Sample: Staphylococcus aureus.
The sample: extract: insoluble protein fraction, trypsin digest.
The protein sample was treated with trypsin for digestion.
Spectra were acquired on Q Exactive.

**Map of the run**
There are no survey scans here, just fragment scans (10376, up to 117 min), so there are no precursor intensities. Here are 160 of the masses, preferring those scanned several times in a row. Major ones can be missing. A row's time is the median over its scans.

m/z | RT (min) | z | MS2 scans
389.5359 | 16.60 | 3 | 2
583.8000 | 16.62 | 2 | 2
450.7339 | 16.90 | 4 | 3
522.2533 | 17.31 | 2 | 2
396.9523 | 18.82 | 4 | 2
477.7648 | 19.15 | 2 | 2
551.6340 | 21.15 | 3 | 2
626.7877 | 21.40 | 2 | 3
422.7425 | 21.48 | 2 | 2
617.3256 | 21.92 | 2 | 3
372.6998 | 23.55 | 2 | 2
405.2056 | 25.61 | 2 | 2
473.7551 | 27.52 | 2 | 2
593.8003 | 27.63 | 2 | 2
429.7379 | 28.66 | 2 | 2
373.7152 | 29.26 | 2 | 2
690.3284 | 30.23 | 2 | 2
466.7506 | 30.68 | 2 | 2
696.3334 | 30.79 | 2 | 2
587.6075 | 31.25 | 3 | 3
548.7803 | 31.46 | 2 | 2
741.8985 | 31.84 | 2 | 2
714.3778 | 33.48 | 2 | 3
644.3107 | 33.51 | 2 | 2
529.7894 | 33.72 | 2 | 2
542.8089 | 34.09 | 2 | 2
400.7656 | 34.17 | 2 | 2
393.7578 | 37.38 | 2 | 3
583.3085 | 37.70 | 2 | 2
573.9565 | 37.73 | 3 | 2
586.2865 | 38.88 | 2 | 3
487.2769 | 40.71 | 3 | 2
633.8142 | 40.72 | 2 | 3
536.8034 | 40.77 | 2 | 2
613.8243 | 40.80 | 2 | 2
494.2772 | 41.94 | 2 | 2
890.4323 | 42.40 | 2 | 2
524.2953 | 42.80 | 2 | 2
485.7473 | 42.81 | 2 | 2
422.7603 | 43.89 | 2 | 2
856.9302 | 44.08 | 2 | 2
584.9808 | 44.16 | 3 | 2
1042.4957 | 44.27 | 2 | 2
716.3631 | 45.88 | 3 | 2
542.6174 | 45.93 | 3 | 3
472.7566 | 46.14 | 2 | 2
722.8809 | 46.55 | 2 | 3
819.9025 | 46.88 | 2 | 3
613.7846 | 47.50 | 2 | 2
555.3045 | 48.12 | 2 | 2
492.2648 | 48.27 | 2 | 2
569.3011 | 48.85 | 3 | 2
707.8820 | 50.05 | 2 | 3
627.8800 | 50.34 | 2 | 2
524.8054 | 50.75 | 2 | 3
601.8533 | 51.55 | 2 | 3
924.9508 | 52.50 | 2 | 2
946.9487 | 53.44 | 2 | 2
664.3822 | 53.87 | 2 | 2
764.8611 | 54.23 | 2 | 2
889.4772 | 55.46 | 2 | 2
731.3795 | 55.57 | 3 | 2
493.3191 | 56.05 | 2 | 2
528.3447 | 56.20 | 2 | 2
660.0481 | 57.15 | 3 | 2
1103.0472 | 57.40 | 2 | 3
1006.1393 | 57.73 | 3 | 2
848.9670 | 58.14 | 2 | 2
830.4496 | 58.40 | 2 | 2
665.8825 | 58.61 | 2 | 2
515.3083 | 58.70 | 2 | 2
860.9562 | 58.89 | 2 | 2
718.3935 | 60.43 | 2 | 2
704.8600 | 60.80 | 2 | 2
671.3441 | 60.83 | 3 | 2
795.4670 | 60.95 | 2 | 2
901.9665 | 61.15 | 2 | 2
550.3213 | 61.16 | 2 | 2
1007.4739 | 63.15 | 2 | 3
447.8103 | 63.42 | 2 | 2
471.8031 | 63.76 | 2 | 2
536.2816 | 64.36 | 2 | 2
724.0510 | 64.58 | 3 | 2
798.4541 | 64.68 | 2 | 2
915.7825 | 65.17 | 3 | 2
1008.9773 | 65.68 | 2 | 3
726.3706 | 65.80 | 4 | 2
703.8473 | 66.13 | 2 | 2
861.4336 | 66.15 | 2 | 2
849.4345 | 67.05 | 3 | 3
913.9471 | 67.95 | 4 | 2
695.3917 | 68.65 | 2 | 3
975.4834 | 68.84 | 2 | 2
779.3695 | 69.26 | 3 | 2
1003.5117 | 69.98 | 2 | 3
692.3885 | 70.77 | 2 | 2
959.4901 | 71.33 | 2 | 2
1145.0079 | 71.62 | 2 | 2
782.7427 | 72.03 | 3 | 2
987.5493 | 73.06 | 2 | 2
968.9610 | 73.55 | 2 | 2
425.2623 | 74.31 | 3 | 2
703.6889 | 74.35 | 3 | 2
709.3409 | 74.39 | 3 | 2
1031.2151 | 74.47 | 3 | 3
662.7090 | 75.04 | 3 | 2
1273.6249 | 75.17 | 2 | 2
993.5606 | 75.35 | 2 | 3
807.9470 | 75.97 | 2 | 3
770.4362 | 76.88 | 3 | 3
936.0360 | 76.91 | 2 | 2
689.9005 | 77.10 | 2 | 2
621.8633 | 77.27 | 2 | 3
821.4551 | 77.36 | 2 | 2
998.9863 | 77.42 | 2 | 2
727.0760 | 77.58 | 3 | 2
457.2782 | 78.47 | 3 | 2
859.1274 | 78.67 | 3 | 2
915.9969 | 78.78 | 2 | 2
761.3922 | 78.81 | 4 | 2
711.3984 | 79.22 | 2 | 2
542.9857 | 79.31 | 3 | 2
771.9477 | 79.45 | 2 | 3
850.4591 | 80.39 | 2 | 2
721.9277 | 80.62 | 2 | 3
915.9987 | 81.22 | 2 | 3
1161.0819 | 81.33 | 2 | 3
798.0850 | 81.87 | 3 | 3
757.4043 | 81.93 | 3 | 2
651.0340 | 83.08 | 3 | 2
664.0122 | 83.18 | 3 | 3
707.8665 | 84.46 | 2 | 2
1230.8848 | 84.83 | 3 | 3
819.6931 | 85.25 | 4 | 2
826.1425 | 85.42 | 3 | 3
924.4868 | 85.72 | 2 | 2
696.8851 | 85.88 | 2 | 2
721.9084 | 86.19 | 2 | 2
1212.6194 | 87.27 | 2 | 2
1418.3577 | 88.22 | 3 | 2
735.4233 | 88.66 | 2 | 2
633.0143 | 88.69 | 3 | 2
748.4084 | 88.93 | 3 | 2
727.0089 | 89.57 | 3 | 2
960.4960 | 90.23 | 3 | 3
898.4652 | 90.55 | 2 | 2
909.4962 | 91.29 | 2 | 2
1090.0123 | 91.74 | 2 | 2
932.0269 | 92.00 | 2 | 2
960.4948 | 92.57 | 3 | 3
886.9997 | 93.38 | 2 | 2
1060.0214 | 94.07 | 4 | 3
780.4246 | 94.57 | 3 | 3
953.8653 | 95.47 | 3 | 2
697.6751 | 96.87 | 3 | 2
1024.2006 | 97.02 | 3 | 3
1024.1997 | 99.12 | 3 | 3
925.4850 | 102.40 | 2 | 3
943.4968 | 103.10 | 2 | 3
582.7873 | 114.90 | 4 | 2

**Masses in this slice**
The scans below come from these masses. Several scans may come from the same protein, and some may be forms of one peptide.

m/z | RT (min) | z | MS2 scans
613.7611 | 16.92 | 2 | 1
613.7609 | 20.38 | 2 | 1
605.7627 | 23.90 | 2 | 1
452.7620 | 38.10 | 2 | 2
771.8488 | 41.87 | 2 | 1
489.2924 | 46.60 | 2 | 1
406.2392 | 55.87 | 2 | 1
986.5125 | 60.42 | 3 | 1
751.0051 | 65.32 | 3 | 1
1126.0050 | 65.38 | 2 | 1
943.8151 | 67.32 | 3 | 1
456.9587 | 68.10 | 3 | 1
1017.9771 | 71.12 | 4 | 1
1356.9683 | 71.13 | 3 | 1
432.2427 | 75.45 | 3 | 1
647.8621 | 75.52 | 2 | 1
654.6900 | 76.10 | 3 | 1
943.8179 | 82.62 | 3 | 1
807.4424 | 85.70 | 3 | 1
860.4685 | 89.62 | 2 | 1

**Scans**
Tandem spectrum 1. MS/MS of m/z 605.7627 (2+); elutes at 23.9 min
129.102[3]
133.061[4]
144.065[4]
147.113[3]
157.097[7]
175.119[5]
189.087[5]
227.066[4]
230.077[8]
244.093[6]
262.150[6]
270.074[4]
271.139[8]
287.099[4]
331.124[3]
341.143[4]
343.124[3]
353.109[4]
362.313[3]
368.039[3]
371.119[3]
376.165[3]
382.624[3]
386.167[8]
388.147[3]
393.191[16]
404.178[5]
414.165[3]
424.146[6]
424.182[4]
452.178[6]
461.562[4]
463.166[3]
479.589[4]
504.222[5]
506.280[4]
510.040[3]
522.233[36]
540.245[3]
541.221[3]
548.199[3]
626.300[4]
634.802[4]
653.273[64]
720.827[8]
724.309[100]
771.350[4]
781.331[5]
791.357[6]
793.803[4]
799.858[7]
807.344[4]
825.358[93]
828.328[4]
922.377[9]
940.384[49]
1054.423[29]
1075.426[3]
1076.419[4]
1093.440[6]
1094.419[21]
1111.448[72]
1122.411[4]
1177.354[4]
What each peak is: 175.119 y1 | 262.150 y2 | 393.191 y3 | 522.233 y4 | 653.273 y5 | 724.309 y6 | 825.358 y7 | 940.384 y8 | 1054.423 y9 | 1111.448 y10 | 157.097 b2 | 271.139 b3 | 386.167 b4 | 376.165 y3-NH3 | 504.222 y4-H2O | 807.344 y7-H2O | 404.178 y7-H2O++ | 922.377 y8-H2O | 1093.440 y10-H2O | 1094.419 y10-NH3 | 540.245 b6-H2O | 541.221 b6-NH3 | 129.102 a2 | 230.077 internal-ND | 287.099 internal-GND | 331.124 internal-NDT | 388.147 internal-GNDT | 463.166 internal-AMEM
Proposed peptide: VGNDTAMEMSR (confidence 0.99)
From: Cysteine synthase (cysK, P63870)

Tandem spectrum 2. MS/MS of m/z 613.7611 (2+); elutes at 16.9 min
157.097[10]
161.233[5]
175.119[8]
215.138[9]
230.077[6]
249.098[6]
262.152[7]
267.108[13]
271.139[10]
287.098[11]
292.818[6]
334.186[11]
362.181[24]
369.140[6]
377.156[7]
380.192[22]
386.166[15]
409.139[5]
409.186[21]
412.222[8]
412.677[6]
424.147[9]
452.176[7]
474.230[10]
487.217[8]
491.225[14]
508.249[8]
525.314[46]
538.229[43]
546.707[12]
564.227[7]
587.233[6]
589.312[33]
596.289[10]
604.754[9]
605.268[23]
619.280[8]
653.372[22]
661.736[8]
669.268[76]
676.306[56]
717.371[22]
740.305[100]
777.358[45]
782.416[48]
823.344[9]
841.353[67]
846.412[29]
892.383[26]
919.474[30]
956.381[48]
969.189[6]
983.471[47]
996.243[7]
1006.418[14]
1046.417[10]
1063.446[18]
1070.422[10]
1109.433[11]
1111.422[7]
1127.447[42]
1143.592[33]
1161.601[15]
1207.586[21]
Against scan 1, the neutral mass is about 16.00 Da heavier. Recurring here: scan 1's b2, b3, b4, y1 and y2. Moved by the same mass: that scan's y3 to 409.186, y4 to 538.229, y5 to 669.268, y6 to 740.305, y7 to 841.353.
What each peak is: 175.119 y1 | 262.152 y2 | 409.186 y3 | 538.229 y4 | 669.268 y5 | 740.305 y6 | 841.353 y7 | 956.381 y8 | 1070.422 y9 | 1127.447 y10 | 564.227 y10++ | 157.097 b2 | 271.139 b3 | 386.166 b4 | 487.217 b5 | 474.230 y4-CH4SO | 605.268 y5-CH4SO | 676.306 y6-CH4SO | 777.358 y7-CH4SO | 823.344 y7-H2O | 892.383 y8-CH4SO | 1063.446 y10-CH4SO | 1109.433 y10-H2O | 369.140 b4-NH3 | 604.754 prec-H2O++ | 287.098 internal-GND
Proposed peptide: VGNDTAMEM[+15.9949]SR (confidence 0.99)
From: Cysteine synthase (cysK, P63870)

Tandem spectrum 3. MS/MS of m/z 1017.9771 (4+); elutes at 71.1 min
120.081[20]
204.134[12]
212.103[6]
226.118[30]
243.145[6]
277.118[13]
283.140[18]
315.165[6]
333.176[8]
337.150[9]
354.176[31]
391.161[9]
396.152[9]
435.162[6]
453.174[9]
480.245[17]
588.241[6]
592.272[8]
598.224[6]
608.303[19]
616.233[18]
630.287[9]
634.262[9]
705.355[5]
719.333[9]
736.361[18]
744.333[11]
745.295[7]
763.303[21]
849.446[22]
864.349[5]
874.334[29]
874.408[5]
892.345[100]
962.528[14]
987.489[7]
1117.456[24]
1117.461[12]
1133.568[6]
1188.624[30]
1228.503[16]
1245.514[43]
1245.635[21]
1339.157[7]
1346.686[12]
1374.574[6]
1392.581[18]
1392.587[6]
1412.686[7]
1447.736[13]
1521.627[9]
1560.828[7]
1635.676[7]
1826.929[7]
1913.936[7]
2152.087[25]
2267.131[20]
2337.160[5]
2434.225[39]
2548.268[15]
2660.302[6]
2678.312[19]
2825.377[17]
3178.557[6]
What each peak is: 204.134 y2 | 333.176 y3 | 480.245 y4 | 608.303 y5 | 736.361 y6 | 849.446 y7 | 962.528 y8 | 1188.624 y10 | 1245.635 y11 | 1346.686 y12 | 1447.736 y13 | 1560.828 y14 | 1826.929 y16 | 2152.087 y19 | 1133.568 y20++ | 2337.160 y21 | 2434.225 y22 | 2548.268 y23 | 1339.157 y24++ | 1412.686 y25++ | 396.152 b3 | 453.174 b4 | 616.233 b5 | 763.303 b6 | 892.345 b7 | 1117.461 b9 | 1245.514 b10 | 1392.587 b11 | 1521.627 b12 | 1635.676 b13 | 315.165 y3-H2O | 719.333 y6-NH3 | 2660.302 y24-NH3 | 435.162 b4-H2O | 598.224 b5-H2O | 745.295 b6-H2O | 874.334 b7-H2O | 1374.574 b11-H2O | 588.241 a5 | 864.349 a7 | 212.103 internal-NP | 226.118 internal-PQ | 277.118 internal-FE | 283.140 internal-NPA | 354.176 internal-PQQ | 391.161 internal-FEN | 592.272 internal-PEVHE | 630.287 internal-PQQFE | 705.355 internal-PEVHEL | 744.333 internal-PQQFEN | 120.081 Imm-F
Proposed peptide: EEHGYFEPQQFENPANPEVHELTTGPELLQQFEGK (confidence 0.99)
From: Cysteine synthase (cysK, P63870)

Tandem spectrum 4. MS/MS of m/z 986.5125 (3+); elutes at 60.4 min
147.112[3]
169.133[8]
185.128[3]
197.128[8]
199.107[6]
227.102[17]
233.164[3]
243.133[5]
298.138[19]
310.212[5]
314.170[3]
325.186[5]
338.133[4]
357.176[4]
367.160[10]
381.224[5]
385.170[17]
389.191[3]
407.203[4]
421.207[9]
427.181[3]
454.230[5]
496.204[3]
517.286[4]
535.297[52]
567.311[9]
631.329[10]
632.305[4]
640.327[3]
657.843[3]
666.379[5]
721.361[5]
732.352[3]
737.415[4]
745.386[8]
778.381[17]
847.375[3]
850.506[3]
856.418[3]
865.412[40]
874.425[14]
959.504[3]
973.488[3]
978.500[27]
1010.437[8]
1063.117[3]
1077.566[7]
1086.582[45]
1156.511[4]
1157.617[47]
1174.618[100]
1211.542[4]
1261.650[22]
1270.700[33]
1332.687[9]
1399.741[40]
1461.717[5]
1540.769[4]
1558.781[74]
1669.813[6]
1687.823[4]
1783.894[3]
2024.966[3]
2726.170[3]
What each peak is: 147.112 y1 | 381.224 y3 | 535.297 y5 | 721.361 y7 | 778.381 y8 | 865.412 y9 | 978.500 y10 | 1077.566 y11 | 1174.618 y12 | 1261.650 y13 | 631.329 y13++ | 1332.687 y14 | 1461.717 y15 | 1558.781 y16 | 1687.823 y17 | 421.207 b3 | 632.305 b5 | 745.386 b6 | 874.425 b7 | 1086.582 b9 | 1157.617 b10 | 1270.700 b11 | 1399.741 b12 | 1783.894 b16 | 657.843 y14-H2O++ | 1540.769 y16-H2O | 1669.813 y17-H2O | 856.418 b7-H2O | 169.133 internal-PV-CO | 185.128 internal-AI | 197.128 internal-PV | 199.107 internal-EP-CO | 227.102 internal-EP | 243.133 internal-IE | 298.138 internal-PEA | 310.212 internal-PVL | 314.170 internal-AIE | 325.186 internal-PNI | 357.176 internal-NIE | 385.170 internal-PEAS | 389.191 internal-PGPH | 427.181 internal-EPEA | 454.230 internal-PNIE | 567.311 internal-PNIEI | 666.379 internal-PNIEIV
Proposed peptide: KEYPNIEIVAIEPEASPVLSGGEPGPHK (confidence 0.99)
From: Cysteine synthase (cysK, P63870)

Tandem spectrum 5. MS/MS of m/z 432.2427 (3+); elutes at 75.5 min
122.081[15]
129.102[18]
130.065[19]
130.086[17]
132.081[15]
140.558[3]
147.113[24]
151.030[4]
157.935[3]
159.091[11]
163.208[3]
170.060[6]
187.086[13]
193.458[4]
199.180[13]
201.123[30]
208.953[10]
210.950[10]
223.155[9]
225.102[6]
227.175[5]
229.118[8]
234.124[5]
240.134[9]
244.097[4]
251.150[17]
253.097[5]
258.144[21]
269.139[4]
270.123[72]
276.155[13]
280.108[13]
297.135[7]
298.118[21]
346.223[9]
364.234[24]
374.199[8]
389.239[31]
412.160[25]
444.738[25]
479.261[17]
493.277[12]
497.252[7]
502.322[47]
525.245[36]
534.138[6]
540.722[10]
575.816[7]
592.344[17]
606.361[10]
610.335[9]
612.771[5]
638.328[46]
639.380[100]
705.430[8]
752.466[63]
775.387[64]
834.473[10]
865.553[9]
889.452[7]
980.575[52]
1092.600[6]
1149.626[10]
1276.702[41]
What each peak is: 147.113 y1 | 276.155 y2 | 389.239 y3 | 502.322 y4 | 639.380 y5 | 752.466 y6 | 865.553 y7 | 980.575 y8 | 129.102 y1-H2O | 130.086 y1-NH3 | 258.144 y2-H2O | 1149.626 y9-NH3 | 297.135 b2-H2O | 298.118 b2-NH3 | 412.160 b3-H2O | 525.245 b4-H2O | 638.328 b5-H2O | 775.387 b6-H2O | 889.452 b7-NH3 | 444.738 b7-H2O++ | 199.180 internal-LL-CO | 201.123 internal-DL-CO | 223.155 internal-LH-CO | 227.175 internal-LL | 229.118 internal-DL | 251.150 internal-LH | 364.234 internal-LLH | 479.261 internal-DLLH | 493.277 internal-HLLE | 159.091 Imm-W
Proposed peptide: QWDLLHLLEK (confidence 0.99)
From: Peptidase T (pepT, P65805)

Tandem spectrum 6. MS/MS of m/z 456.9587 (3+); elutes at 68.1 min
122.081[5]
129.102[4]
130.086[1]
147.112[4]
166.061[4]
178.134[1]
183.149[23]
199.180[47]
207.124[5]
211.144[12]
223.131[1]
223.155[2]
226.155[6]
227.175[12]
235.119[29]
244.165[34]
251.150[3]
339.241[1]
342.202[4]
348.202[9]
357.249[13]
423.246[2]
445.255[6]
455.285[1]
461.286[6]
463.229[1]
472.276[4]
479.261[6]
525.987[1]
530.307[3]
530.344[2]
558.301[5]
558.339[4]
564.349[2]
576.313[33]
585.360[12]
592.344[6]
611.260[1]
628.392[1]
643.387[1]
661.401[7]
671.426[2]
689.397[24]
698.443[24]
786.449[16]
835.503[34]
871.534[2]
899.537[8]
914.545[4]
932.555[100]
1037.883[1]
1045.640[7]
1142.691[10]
What each peak is: 147.112 y1 | 244.165 y2 | 357.249 y3 | 472.276 y4 | 585.360 y5 | 698.443 y6 | 835.503 y7 | 932.555 y8 | 1045.640 y9 | 1142.691 y10 | 628.392 y11++ | 227.175 b2 | 671.426 b6 | 129.102 y1-H2O | 130.086 y1-NH3 | 226.155 y2-H2O | 339.241 y3-H2O | 914.545 y8-H2O | 199.180 a2 | 183.149 internal-LP-CO | 207.124 internal-PH-CO | 211.144 internal-LP | 223.155 internal-HI-CO | 235.119 internal-PH | 251.150 internal-HI | 342.202 internal-IID | 348.202 internal-LPH | 445.255 internal-PLPH | 455.285 internal-IIDI | 461.286 internal-LPHI | 479.261 internal-HIID | 558.339 internal-PLPHI | 576.313 internal-PHIID | 689.397 internal-PHIIDI
Proposed peptide: ILPLPHIIDIPK (confidence 0.99)
From: Peptidase T (pepT, P65805)

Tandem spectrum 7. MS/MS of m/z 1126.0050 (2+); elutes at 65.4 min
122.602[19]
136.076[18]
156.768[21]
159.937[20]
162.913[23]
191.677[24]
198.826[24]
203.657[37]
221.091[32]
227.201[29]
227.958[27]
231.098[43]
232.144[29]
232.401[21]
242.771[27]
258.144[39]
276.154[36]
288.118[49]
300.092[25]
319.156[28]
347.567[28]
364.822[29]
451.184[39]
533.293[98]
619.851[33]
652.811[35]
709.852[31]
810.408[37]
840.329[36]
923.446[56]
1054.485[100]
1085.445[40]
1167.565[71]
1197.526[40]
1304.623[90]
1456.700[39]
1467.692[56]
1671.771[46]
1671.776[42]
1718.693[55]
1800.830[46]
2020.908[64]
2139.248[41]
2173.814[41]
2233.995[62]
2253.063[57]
What each peak is: 276.154 y2 | 533.293 y5 | 923.446 y8 | 1054.485 y9 | 1167.565 y10 | 1304.623 y11 | 652.811 y11++ | 1467.692 y12 | 1671.776 y14 | 1800.830 y15 | 2020.908 y17 | 231.098 b2 | 288.118 b3 | 451.184 b4 | 1197.526 b10 | 1718.693 b14 | 258.144 y2-H2O | 221.091 internal-GY | 136.076 Imm-Y
Proposed peptide: TEGYEGFYHLMNFEGTVEK (confidence 0.99)
From: Peptidase T (pepT, P65805)

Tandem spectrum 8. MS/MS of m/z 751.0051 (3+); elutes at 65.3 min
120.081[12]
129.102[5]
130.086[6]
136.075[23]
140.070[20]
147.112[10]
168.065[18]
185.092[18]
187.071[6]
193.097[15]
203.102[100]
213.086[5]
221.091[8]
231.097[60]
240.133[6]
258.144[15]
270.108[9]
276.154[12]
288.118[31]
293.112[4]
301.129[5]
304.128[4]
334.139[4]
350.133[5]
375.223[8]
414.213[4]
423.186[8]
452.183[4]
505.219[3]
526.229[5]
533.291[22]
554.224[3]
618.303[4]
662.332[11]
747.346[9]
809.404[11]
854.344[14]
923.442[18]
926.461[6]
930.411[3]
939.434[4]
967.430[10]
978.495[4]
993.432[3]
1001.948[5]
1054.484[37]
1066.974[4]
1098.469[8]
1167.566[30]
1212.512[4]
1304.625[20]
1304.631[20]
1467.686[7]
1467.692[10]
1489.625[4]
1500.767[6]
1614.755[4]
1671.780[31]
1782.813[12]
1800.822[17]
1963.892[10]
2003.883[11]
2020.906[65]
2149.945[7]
Same neutral mass as scan 7, in a different charge state and at about the same time. Shared peaks include that scan's y8, y9, y10, y11, y12, y14, y15 and y17.
What each peak is: 147.112 y1 | 276.154 y2 | 375.223 y3 | 533.291 y5 | 662.332 y6 | 809.404 y7 | 923.442 y8 | 1054.484 y9 | 1167.566 y10 | 1304.631 y11 | 1467.692 y12 | 1614.755 y13 | 1671.780 y14 | 1800.822 y15 | 1963.892 y16 | 2020.906 y17 | 2149.945 y18 | 231.097 b2 | 288.118 b3 | 129.102 y1-H2O | 130.086 y1-NH3 | 258.144 y2-H2O | 1782.813 y15-H2O | 2003.883 y17-NH3 | 1001.948 y17-H2O++ | 1066.974 y18-NH3++ | 213.086 b2-H2O | 270.108 b3-H2O | 203.102 a2 | 187.071 internal-EG | 193.097 internal-GY-CO | 221.091 internal-GY | 293.112 internal-YE | 301.129 internal-YH | 334.139 internal-EGF | 350.133 internal-EGY | 414.213 internal-YHL | 505.219 internal-GFYH | 120.081 Imm-F | 136.075 Imm-Y
Proposed peptide: TEGYEGFYHLMNFEGTVEK (confidence 0.99)
From: Peptidase T (pepT, P65805)

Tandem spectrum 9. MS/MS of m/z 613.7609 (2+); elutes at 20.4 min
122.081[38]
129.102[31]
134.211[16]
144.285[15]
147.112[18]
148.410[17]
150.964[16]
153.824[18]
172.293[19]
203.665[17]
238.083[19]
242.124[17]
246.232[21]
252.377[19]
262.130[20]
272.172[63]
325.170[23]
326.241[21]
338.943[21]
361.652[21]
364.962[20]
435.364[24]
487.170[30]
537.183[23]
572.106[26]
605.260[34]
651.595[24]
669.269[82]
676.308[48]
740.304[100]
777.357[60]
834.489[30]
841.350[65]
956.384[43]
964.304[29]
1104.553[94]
Same precursor as scan 2, but 3 min later. The peaks in common include scan 2's y5, y6, y7 and y8.
What each peak is: 669.269 y5 | 740.304 y6 | 841.350 y7 | 956.384 y8 | 676.308 y6-CH4SO | 361.652 y6-H2O++ | 777.357 y7-CH4SO | 129.102 a2
Proposed peptide: VGNDTAMEM[+15.9949]SR (confidence 0.70); else VGNDTAM[+15.9949]EMSR (confidence 0.20)
From: Cysteine synthase (cysK, P63870)

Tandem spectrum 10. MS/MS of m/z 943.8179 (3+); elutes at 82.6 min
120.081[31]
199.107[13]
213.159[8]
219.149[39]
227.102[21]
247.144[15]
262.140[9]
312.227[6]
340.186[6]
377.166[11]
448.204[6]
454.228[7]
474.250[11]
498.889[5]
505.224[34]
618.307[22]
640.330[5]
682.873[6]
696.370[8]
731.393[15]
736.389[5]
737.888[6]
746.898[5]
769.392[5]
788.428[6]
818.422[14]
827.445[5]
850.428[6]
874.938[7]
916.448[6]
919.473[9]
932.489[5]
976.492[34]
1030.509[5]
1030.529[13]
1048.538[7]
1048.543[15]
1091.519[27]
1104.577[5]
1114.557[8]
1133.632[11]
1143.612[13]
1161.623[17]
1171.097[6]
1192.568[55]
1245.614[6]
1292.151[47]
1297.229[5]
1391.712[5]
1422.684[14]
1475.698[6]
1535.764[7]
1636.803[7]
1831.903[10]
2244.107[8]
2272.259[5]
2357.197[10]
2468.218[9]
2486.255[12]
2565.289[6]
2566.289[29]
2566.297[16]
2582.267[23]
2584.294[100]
What each peak is: 262.140 y2 | 377.166 y3 | 448.204 y4 | 505.224 y5 | 618.307 y6 | 731.393 y7 | 818.422 y8 | 919.473 y9 | 976.492 y10 | 1091.519 y11 | 1192.568 y12 | 1422.684 y14 | 1535.764 y15 | 1636.803 y16 | 2244.107 y22 | 2357.197 y23 | 2486.255 y24 | 1292.151 y25++ | 247.144 b2 | 2468.218 y24-H2O | 2565.289 y25-H2O | 2566.289 y25-NH3 | 769.392 b7-H2O | 219.149 a2 | 199.107 internal-PE-CO | 213.159 internal-LV | 227.102 internal-PE | 340.186 internal-PEL | 454.228 internal-PELN | 120.081 Imm-F | 2566.297 y25-H2O isotope
Proposed peptide: VFPELNSLVGHTLMVTDGTSLLGADDK (confidence 0.99)
From: Peptidase T (pepT, P65805)

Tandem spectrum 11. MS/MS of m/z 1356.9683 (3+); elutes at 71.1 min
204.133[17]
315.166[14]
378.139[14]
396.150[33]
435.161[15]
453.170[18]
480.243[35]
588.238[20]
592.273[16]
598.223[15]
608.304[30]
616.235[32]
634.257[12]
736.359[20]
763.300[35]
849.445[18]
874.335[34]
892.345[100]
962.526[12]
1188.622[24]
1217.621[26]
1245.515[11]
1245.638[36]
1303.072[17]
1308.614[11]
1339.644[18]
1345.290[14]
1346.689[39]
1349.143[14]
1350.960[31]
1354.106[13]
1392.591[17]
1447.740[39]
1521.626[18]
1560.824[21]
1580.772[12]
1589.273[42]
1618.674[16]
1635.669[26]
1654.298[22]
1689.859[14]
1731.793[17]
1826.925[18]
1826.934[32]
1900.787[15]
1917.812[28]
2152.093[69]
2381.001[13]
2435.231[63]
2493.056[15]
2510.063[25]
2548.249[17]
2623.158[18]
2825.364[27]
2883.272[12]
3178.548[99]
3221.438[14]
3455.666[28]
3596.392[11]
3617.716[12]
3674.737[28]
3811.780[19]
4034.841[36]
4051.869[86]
The same neutral mass as scan 3, in a different charge state and at about the same time. The peaks in common include that scan's y10, y11, y12, y13, y14, y16, y19 and y23.
What each peak is: 204.133 y2 | 480.243 y4 | 608.304 y5 | 736.359 y6 | 849.445 y7 | 962.526 y8 | 1188.622 y10 | 1245.638 y11 | 1346.689 y12 | 1447.740 y13 | 1560.824 y14 | 1689.859 y15 | 1826.925 y16 | 2152.093 y19 | 1217.621 y22++ | 2548.249 y23 | 1589.273 y28++ | 396.150 b3 | 453.170 b4 | 616.235 b5 | 763.300 b6 | 892.345 b7 | 1245.515 b10 | 1392.591 b11 | 1521.626 b12 | 1635.669 b13 | 1917.812 b16 | 315.166 y3-H2O | 1580.772 y28-NH3++ | 378.139 b3-H2O | 435.161 b4-H2O | 598.223 b5-H2O | 874.335 b7-H2O | 1900.787 b16-NH3 | 1303.072 b22-NH3++ | 588.238 a5 | 1350.960 prec-H2O+++ | 592.273 internal-PEVHE
Proposed peptide: EEHGYFEPQQFENPANPEVHELTTGPELLQQFEGK (confidence 0.99)
From: Cysteine synthase (cysK, P63870)

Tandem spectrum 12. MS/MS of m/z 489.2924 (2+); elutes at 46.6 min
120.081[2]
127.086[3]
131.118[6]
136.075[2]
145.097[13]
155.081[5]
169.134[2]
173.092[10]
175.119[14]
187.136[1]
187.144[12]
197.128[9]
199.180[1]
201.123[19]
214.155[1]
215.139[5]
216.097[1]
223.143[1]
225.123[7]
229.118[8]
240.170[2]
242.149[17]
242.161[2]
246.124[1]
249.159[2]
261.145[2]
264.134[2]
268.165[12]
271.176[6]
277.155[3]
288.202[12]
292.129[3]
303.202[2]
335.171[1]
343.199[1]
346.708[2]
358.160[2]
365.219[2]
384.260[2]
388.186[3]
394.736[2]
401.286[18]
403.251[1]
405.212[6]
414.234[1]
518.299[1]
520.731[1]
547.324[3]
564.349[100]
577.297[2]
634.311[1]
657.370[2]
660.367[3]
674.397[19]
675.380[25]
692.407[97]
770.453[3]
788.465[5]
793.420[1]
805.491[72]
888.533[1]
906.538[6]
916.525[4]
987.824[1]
What each peak is: 175.119 y1 | 288.202 y2 | 401.286 y3 | 564.349 y4 | 692.407 y5 | 346.708 y5++ | 805.491 y6 | 403.251 y6++ | 906.538 y7 | 173.092 b2 | 414.234 b4 | 577.297 b5 | 271.176 y2-NH3 | 384.260 y3-NH3 | 547.324 y4-NH3 | 675.380 y5-NH3 | 788.465 y6-NH3 | 394.736 y6-NH3++ | 888.533 y7-H2O | 155.081 b2-H2O | 268.165 b3-H2O | 145.097 a2 | 187.144 internal-TL-CO | 197.128 internal-TL-H2O | 214.155 internal-LQ-CO | 215.139 internal-TL | 242.149 internal-LQ | 249.159 internal-YI-CO | 264.134 internal-QY-CO | 277.155 internal-YI | 292.129 internal-QY | 343.199 internal-TLQ | 405.212 internal-LQY | 518.299 internal-LQYI | 136.075 Imm-Y
Proposed peptide: ATLQYIIR (confidence 0.99)
From: Peptidase T (pepT, P65805)

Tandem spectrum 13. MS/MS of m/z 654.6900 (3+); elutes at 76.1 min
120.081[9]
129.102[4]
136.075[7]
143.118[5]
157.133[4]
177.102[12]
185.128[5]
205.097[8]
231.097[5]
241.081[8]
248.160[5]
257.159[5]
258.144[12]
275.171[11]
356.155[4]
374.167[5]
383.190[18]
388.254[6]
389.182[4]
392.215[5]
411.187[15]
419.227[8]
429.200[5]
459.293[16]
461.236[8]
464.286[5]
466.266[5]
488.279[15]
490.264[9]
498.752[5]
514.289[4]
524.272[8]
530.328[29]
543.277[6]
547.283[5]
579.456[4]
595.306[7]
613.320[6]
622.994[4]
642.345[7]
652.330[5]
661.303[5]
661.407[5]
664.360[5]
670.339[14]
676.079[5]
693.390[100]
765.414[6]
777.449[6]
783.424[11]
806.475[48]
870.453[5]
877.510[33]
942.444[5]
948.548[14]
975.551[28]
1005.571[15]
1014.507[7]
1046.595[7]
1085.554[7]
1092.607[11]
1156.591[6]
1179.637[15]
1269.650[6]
What each peak is: 275.171 y2 | 388.254 y3 | 459.293 y4 | 530.328 y5 | 693.390 y6 | 806.475 y7 | 877.510 y8 | 948.548 y9 | 1005.571 y10 | 1092.607 y11 | 1179.637 y12 | 429.200 b4 | 613.320 b6 | 670.339 b7 | 783.424 b8 | 870.453 b9 | 1014.507 b11 | 1085.554 b12 | 1156.591 b13 | 1269.650 b14 | 129.102 y1-H2O | 257.159 y2-H2O | 258.144 y2-NH3 | 466.266 y9-NH3++ | 241.081 b2-H2O | 411.187 b4-H2O | 524.272 b5-H2O | 595.306 b6-H2O | 652.330 b7-H2O | 765.414 b8-H2O | 231.097 a2 | 642.345 a7 | 157.133 internal-LA-CO | 185.128 internal-LA | 419.227 internal-AAIY | 136.075 Imm-Y
Proposed peptide: EEGILAGISSGAAIYAAIQK (confidence 0.99)
From: Cysteine synthase (cysK, P63870)

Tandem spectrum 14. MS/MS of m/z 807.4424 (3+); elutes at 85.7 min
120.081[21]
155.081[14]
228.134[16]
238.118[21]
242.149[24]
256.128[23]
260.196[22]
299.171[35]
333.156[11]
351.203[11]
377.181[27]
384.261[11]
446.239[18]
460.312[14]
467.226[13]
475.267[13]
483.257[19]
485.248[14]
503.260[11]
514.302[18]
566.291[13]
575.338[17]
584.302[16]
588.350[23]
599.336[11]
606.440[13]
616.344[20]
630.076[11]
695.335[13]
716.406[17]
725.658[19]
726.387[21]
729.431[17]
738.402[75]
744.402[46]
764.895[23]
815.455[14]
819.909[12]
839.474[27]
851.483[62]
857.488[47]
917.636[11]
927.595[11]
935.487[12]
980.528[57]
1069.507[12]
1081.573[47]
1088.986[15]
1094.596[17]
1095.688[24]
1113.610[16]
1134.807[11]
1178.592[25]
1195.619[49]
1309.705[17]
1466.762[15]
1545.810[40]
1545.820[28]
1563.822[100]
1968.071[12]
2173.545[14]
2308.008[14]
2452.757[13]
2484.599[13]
What each peak is: 260.196 y2 | 460.312 y4 | 575.338 y5 | 738.402 y6 | 851.483 y7 | 980.528 y8 | 1081.573 y9 | 1195.619 y10 | 1466.762 y13 | 1563.822 y14 | 242.149 b2 | 299.171 b3 | 744.402 b8 | 857.488 b9 | 1178.592 y10-NH3 | 1545.820 y14-H2O | 726.387 b8-H2O | 839.474 b9-H2O | 1094.596 b12-H2O | 716.406 a8 | 155.081 internal-PG | 228.134 internal-LN | 238.118 internal-PGT-H2O | 256.128 internal-PGT | 333.156 internal-GAGF | 483.257 internal-PGTLN | 584.302 internal-PGTLNT | 120.081 Imm-F
Proposed peptide: LQGLGAGFIPGTLNTEIYDSIIK (confidence 0.99)
From: Cysteine synthase (cysK, P63870)

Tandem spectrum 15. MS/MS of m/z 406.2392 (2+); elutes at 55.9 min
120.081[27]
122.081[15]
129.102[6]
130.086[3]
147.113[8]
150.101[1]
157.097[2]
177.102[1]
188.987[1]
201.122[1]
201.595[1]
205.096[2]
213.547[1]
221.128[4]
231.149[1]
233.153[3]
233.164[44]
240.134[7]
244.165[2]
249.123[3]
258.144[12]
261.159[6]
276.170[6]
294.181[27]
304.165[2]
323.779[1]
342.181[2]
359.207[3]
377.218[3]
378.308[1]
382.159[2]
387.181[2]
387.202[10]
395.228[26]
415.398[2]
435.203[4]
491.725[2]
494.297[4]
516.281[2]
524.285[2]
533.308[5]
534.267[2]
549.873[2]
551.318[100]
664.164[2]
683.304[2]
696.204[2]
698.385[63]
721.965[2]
What each peak is: 147.113 y1 | 294.181 y2 | 395.228 y3 | 494.297 y4 | 551.318 y5 | 698.385 y6 | 261.159 b2 | 129.102 y1-H2O | 130.086 y1-NH3 | 276.170 y2-H2O | 377.218 y3-H2O | 533.308 y5-H2O | 233.164 a2 | 157.097 internal-GV | 177.102 internal-FG-CO | 201.122 internal-VT | 205.096 internal-FG | 221.128 internal-TF-CO | 240.134 internal-GVT-H2O | 249.123 internal-TF | 258.144 internal-GVT | 304.165 internal-FGV | 120.081 Imm-F
Proposed peptide: LFGVTFK (confidence 0.99)
From: L-lactate permease (lctP_1, A0AAE3D4Q4)

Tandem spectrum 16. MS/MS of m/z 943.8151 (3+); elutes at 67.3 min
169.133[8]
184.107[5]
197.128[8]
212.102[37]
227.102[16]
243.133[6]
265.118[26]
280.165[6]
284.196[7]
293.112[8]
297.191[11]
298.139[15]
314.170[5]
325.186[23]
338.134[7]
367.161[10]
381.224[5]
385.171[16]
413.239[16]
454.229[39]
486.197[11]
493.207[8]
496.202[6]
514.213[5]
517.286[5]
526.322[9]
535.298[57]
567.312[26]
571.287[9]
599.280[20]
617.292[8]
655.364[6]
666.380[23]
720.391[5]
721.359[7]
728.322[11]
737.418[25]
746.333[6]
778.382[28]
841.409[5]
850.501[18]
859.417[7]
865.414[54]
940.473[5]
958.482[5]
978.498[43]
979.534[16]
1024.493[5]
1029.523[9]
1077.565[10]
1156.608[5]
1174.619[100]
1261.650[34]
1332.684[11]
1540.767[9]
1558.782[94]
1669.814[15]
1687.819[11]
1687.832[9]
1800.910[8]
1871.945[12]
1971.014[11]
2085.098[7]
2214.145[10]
Compared with scan 4, the neutral mass is about 128.09 Da lighter. Recurring here: that scan's y9, y10, y11, y12, y13, y14, y16 and y17. Shifted by that mass: that scan's b3 to 293.112 (b2 here), b6 to 617.292 (b5 here), b7 to 746.333 (b6 here), b9 to 958.482 (b8 here), b10 to 1029.523 (b9 here).
What each peak is: 381.224 y3 | 535.298 y5 | 721.359 y7 | 778.382 y8 | 865.414 y9 | 978.498 y10 | 1077.565 y11 | 1174.619 y12 | 1261.650 y13 | 1332.684 y14 | 1558.782 y16 | 1687.832 y17 | 1800.910 y18 | 1871.945 y19 | 1971.014 y20 | 293.112 b2 | 617.292 b5 | 746.333 b6 | 859.417 b7 | 958.482 b8 | 1029.523 b9 | 1156.608 y12-H2O | 1540.767 y16-H2O | 1669.814 y17-H2O | 486.197 b4-H2O | 599.280 b5-H2O | 728.322 b6-H2O | 841.409 b7-H2O | 940.473 b8-H2O | 265.118 a2 | 169.133 internal-PV-CO | 184.107 internal-PN-CO | 197.128 internal-PV | 212.102 internal-PN | 227.102 internal-EP | 243.133 internal-IE | 284.196 internal-IVA | 298.139 internal-PEA | 314.170 internal-AIE | 325.186 internal-PNI | 385.171 internal-PEAS | 413.239 internal-EIVA | 454.229 internal-PNIE | 567.312 internal-PNIEI | 666.380 internal-PNIEIV
Proposed peptide: EYPNIEIVAIEPEASPVLSGGEPGPHK (confidence 0.99)
From: Cysteine synthase (cysK, P63870)

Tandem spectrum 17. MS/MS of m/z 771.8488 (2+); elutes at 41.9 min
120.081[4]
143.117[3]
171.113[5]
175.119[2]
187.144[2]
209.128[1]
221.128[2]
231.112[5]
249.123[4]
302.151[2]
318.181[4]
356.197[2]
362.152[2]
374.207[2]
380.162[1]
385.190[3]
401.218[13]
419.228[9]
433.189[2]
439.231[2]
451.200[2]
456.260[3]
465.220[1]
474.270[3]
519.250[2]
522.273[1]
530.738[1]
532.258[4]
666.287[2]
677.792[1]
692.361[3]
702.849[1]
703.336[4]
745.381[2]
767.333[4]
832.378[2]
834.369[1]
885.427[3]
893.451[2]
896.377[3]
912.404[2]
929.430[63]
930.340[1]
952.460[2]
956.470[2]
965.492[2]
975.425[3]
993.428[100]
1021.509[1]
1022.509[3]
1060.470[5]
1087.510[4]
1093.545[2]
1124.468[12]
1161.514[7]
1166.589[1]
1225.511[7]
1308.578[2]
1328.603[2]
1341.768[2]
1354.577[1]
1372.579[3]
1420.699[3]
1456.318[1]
What each peak is: 175.119 y1 | 519.250 y4 | 666.287 y5 | 767.333 y6 | 896.377 y7 | 993.428 y8 | 1124.468 y9 | 1225.511 y10 | 1372.579 y11 | 171.113 b2 | 318.181 b3 | 419.228 b4 | 703.336 y6-CH4SO | 832.378 y7-CH4SO | 929.430 y8-CH4SO | 975.425 y8-H2O | 1060.470 y9-CH4SO | 1161.514 y10-CH4SO | 1308.578 y11-CH4SO | 1354.577 y11-H2O | 677.792 y11-H2O++ | 401.218 b4-H2O | 532.258 b5-H2O | 143.117 a2 | 221.128 internal-FT-CO | 231.112 internal-FT-H2O | 249.123 internal-FT | 362.152 internal-FTM-H2O | 380.162 internal-FTM | 120.081 Imm-F
Proposed peptide: AVFTMPETM[+15.9949]SQER (confidence 0.99)
From: Cysteine synthase (cysK, P63870)

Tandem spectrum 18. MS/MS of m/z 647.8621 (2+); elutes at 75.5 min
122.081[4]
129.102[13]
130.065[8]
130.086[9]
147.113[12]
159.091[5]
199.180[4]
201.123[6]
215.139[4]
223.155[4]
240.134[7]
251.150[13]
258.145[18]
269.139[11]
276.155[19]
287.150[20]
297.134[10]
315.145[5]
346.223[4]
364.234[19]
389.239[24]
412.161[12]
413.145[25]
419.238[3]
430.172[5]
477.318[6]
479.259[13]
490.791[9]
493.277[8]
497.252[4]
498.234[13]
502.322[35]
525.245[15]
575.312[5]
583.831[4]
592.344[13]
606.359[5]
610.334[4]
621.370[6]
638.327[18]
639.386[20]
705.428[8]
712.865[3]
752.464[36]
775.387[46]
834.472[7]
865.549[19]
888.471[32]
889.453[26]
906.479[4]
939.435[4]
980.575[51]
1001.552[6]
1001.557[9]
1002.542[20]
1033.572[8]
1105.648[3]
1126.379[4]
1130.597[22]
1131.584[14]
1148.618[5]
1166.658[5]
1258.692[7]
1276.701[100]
Same neutral mass as scan 5, in a different charge state and at about the same time. Recurring here: that scan's y1, y2, y3, y4, y5, y6, y7 and y8.
What each peak is: 147.113 y1 | 276.155 y2 | 389.239 y3 | 502.322 y4 | 639.386 y5 | 752.464 y6 | 865.549 y7 | 980.575 y8 | 490.791 y8++ | 1166.658 y9 | 583.831 y9++ | 315.145 b2 | 430.172 b3 | 906.479 b7 | 1148.618 b9 | 129.102 y1-H2O | 130.086 y1-NH3 | 258.145 y2-H2O | 621.370 y5-H2O | 575.312 y9-NH3++ | 297.134 b2-H2O | 412.161 b3-H2O | 413.145 b3-NH3 | 525.245 b4-H2O | 638.327 b5-H2O | 775.387 b6-H2O | 888.471 b7-H2O | 889.453 b7-NH3 | 1001.557 b8-H2O | 1002.542 b8-NH3 | 1130.597 b9-H2O | 1131.584 b9-NH3 | 287.150 a2 | 223.155 internal-LH-CO | 251.150 internal-LH | 364.234 internal-LLH | 477.318 internal-LLHL | 479.259 internal-DLLH | 493.277 internal-HLLE | 159.091 Imm-W
Proposed peptide: QWDLLHLLEK (confidence 0.99)
From: Peptidase T (pepT, P65805)

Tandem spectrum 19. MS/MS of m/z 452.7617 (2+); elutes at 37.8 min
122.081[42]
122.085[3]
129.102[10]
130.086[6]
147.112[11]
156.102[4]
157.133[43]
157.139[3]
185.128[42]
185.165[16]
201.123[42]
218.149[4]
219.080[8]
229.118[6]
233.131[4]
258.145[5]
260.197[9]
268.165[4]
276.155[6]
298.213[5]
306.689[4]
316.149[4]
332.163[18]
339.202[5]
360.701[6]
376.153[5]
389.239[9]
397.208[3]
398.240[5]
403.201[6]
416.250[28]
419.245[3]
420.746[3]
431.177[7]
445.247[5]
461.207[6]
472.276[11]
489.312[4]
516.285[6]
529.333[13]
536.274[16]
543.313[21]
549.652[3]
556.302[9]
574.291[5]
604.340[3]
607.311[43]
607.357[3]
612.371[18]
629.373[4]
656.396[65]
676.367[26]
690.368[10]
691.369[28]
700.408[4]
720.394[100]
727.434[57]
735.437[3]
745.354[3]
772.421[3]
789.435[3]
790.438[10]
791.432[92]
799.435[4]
What each peak is: 147.112 y1 | 276.155 y2 | 389.239 y3 | 536.274 y4 | 607.311 y5 | 720.394 y6 | 360.701 y6++ | 791.432 y7 | 185.128 b2 | 298.213 b3 | 516.285 b5 | 629.373 b6 | 129.102 y1-H2O | 130.086 y1-NH3 | 258.145 y2-H2O | 472.276 y4-CH4SO | 543.313 y5-CH4SO | 656.396 y6-CH4SO | 727.434 y7-CH4SO | 157.133 a2 | 219.080 internal-AM[+15.9949] | 332.163 internal-LAM[+15.9949] | 403.201 internal-ALAM[+15.9949] | 445.247 internal-LAM[+15.9949]I | 461.207 internal-AM[+15.9949]IE
Proposed peptide: IALAM[+15.9949]IEK (confidence 0.99)
From: Cysteine synthase (cysK, P63870)

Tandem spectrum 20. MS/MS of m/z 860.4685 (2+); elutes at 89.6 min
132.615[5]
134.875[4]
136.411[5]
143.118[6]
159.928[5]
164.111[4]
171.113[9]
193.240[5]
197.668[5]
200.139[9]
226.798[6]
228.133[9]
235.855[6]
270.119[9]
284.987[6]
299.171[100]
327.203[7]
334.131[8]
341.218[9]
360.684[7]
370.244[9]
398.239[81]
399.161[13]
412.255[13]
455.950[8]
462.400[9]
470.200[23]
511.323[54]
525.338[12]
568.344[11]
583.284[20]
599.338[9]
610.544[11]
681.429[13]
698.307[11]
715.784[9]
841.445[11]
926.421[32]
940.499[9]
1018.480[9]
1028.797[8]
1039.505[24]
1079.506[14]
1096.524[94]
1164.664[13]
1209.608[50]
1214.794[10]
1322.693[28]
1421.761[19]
What each peak is: 270.119 y2 | 399.161 y3 | 470.200 y4 | 583.284 y5 | 698.307 y6 | 926.421 y8 | 1039.505 y9 | 1096.524 y10 | 1209.608 y11 | 1322.693 y12 | 1421.761 y13 | 171.113 b2 | 299.171 b3 | 398.239 b4 | 511.323 b5 | 681.429 b7 | 1079.506 y10-NH3 | 143.118 a2 | 370.244 a4 | 200.139 internal-VQ-CO | 228.133 internal-VQ | 327.203 internal-VQV | 341.218 internal-QVI
Proposed peptide: AVQVIIGIVEDIAENH (confidence 0.99)
From: Peptidase T (pepT, P65805)

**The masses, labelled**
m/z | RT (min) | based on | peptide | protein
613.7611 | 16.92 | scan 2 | VGNDTAMEM[+15.9949]SR | cysK
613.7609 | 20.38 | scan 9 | VGNDTAMEM[+15.9949]SR (site uncertain) | cysK
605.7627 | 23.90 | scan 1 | VGNDTAMEMSR | cysK
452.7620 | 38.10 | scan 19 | IALAM[+15.9949]IEK | cysK
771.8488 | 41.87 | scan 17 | AVFTMPETM[+15.9949]SQER | cysK
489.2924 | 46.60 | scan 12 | ATLQYIIR | pepT
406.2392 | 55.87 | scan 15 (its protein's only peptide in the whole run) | LFGVTFK | L-lactate permease (A0AAE3D4Q4) (rests on one peptide)
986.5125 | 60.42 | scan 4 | KEYPNIEIVAIEPEASPVLSGGEPGPHK | cysK
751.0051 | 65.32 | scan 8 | TEGYEGFYHLMNFEGTVEK | pepT
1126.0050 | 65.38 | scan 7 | TEGYEGFYHLMNFEGTVEK | pepT
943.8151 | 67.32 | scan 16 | EYPNIEIVAIEPEASPVLSGGEPGPHK | cysK
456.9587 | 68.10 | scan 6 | ILPLPHIIDIPK | pepT
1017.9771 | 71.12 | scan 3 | EEHGYFEPQQFENPANPEVHELTTGPELLQQFEGK | cysK
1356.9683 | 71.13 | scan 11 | EEHGYFEPQQFENPANPEVHELTTGPELLQQFEGK | cysK
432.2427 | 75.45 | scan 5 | QWDLLHLLEK | pepT
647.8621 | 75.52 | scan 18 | QWDLLHLLEK | pepT
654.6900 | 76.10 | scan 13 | EEGILAGISSGAAIYAAIQK | cysK
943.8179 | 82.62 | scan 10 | VFPELNSLVGHTLMVTDGTSLLGADDK | pepT
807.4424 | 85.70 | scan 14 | LQGLGAGFIPGTLNTEIYDSIIK | cysK
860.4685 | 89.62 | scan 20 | AVQVIIGIVEDIAENH | pepT

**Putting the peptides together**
- Scans 1, 2, 3, 4, 9, 11, 13, 14, 16, 17 and 19: 8 peptides of Cysteine synthase (cysK, P63870). These scans cover residues 49-56, 92-104, 136-170, 194-255 and 260-279 of its 310 residues.
- Scans 5, 6, 7, 8, 10, 12, 18 and 20: 6 peptides of Peptidase T (pepT, P65805). These scans cover residues 32-41, 116-142, 255-281, 326-337 and 393-408 of its 408 residues.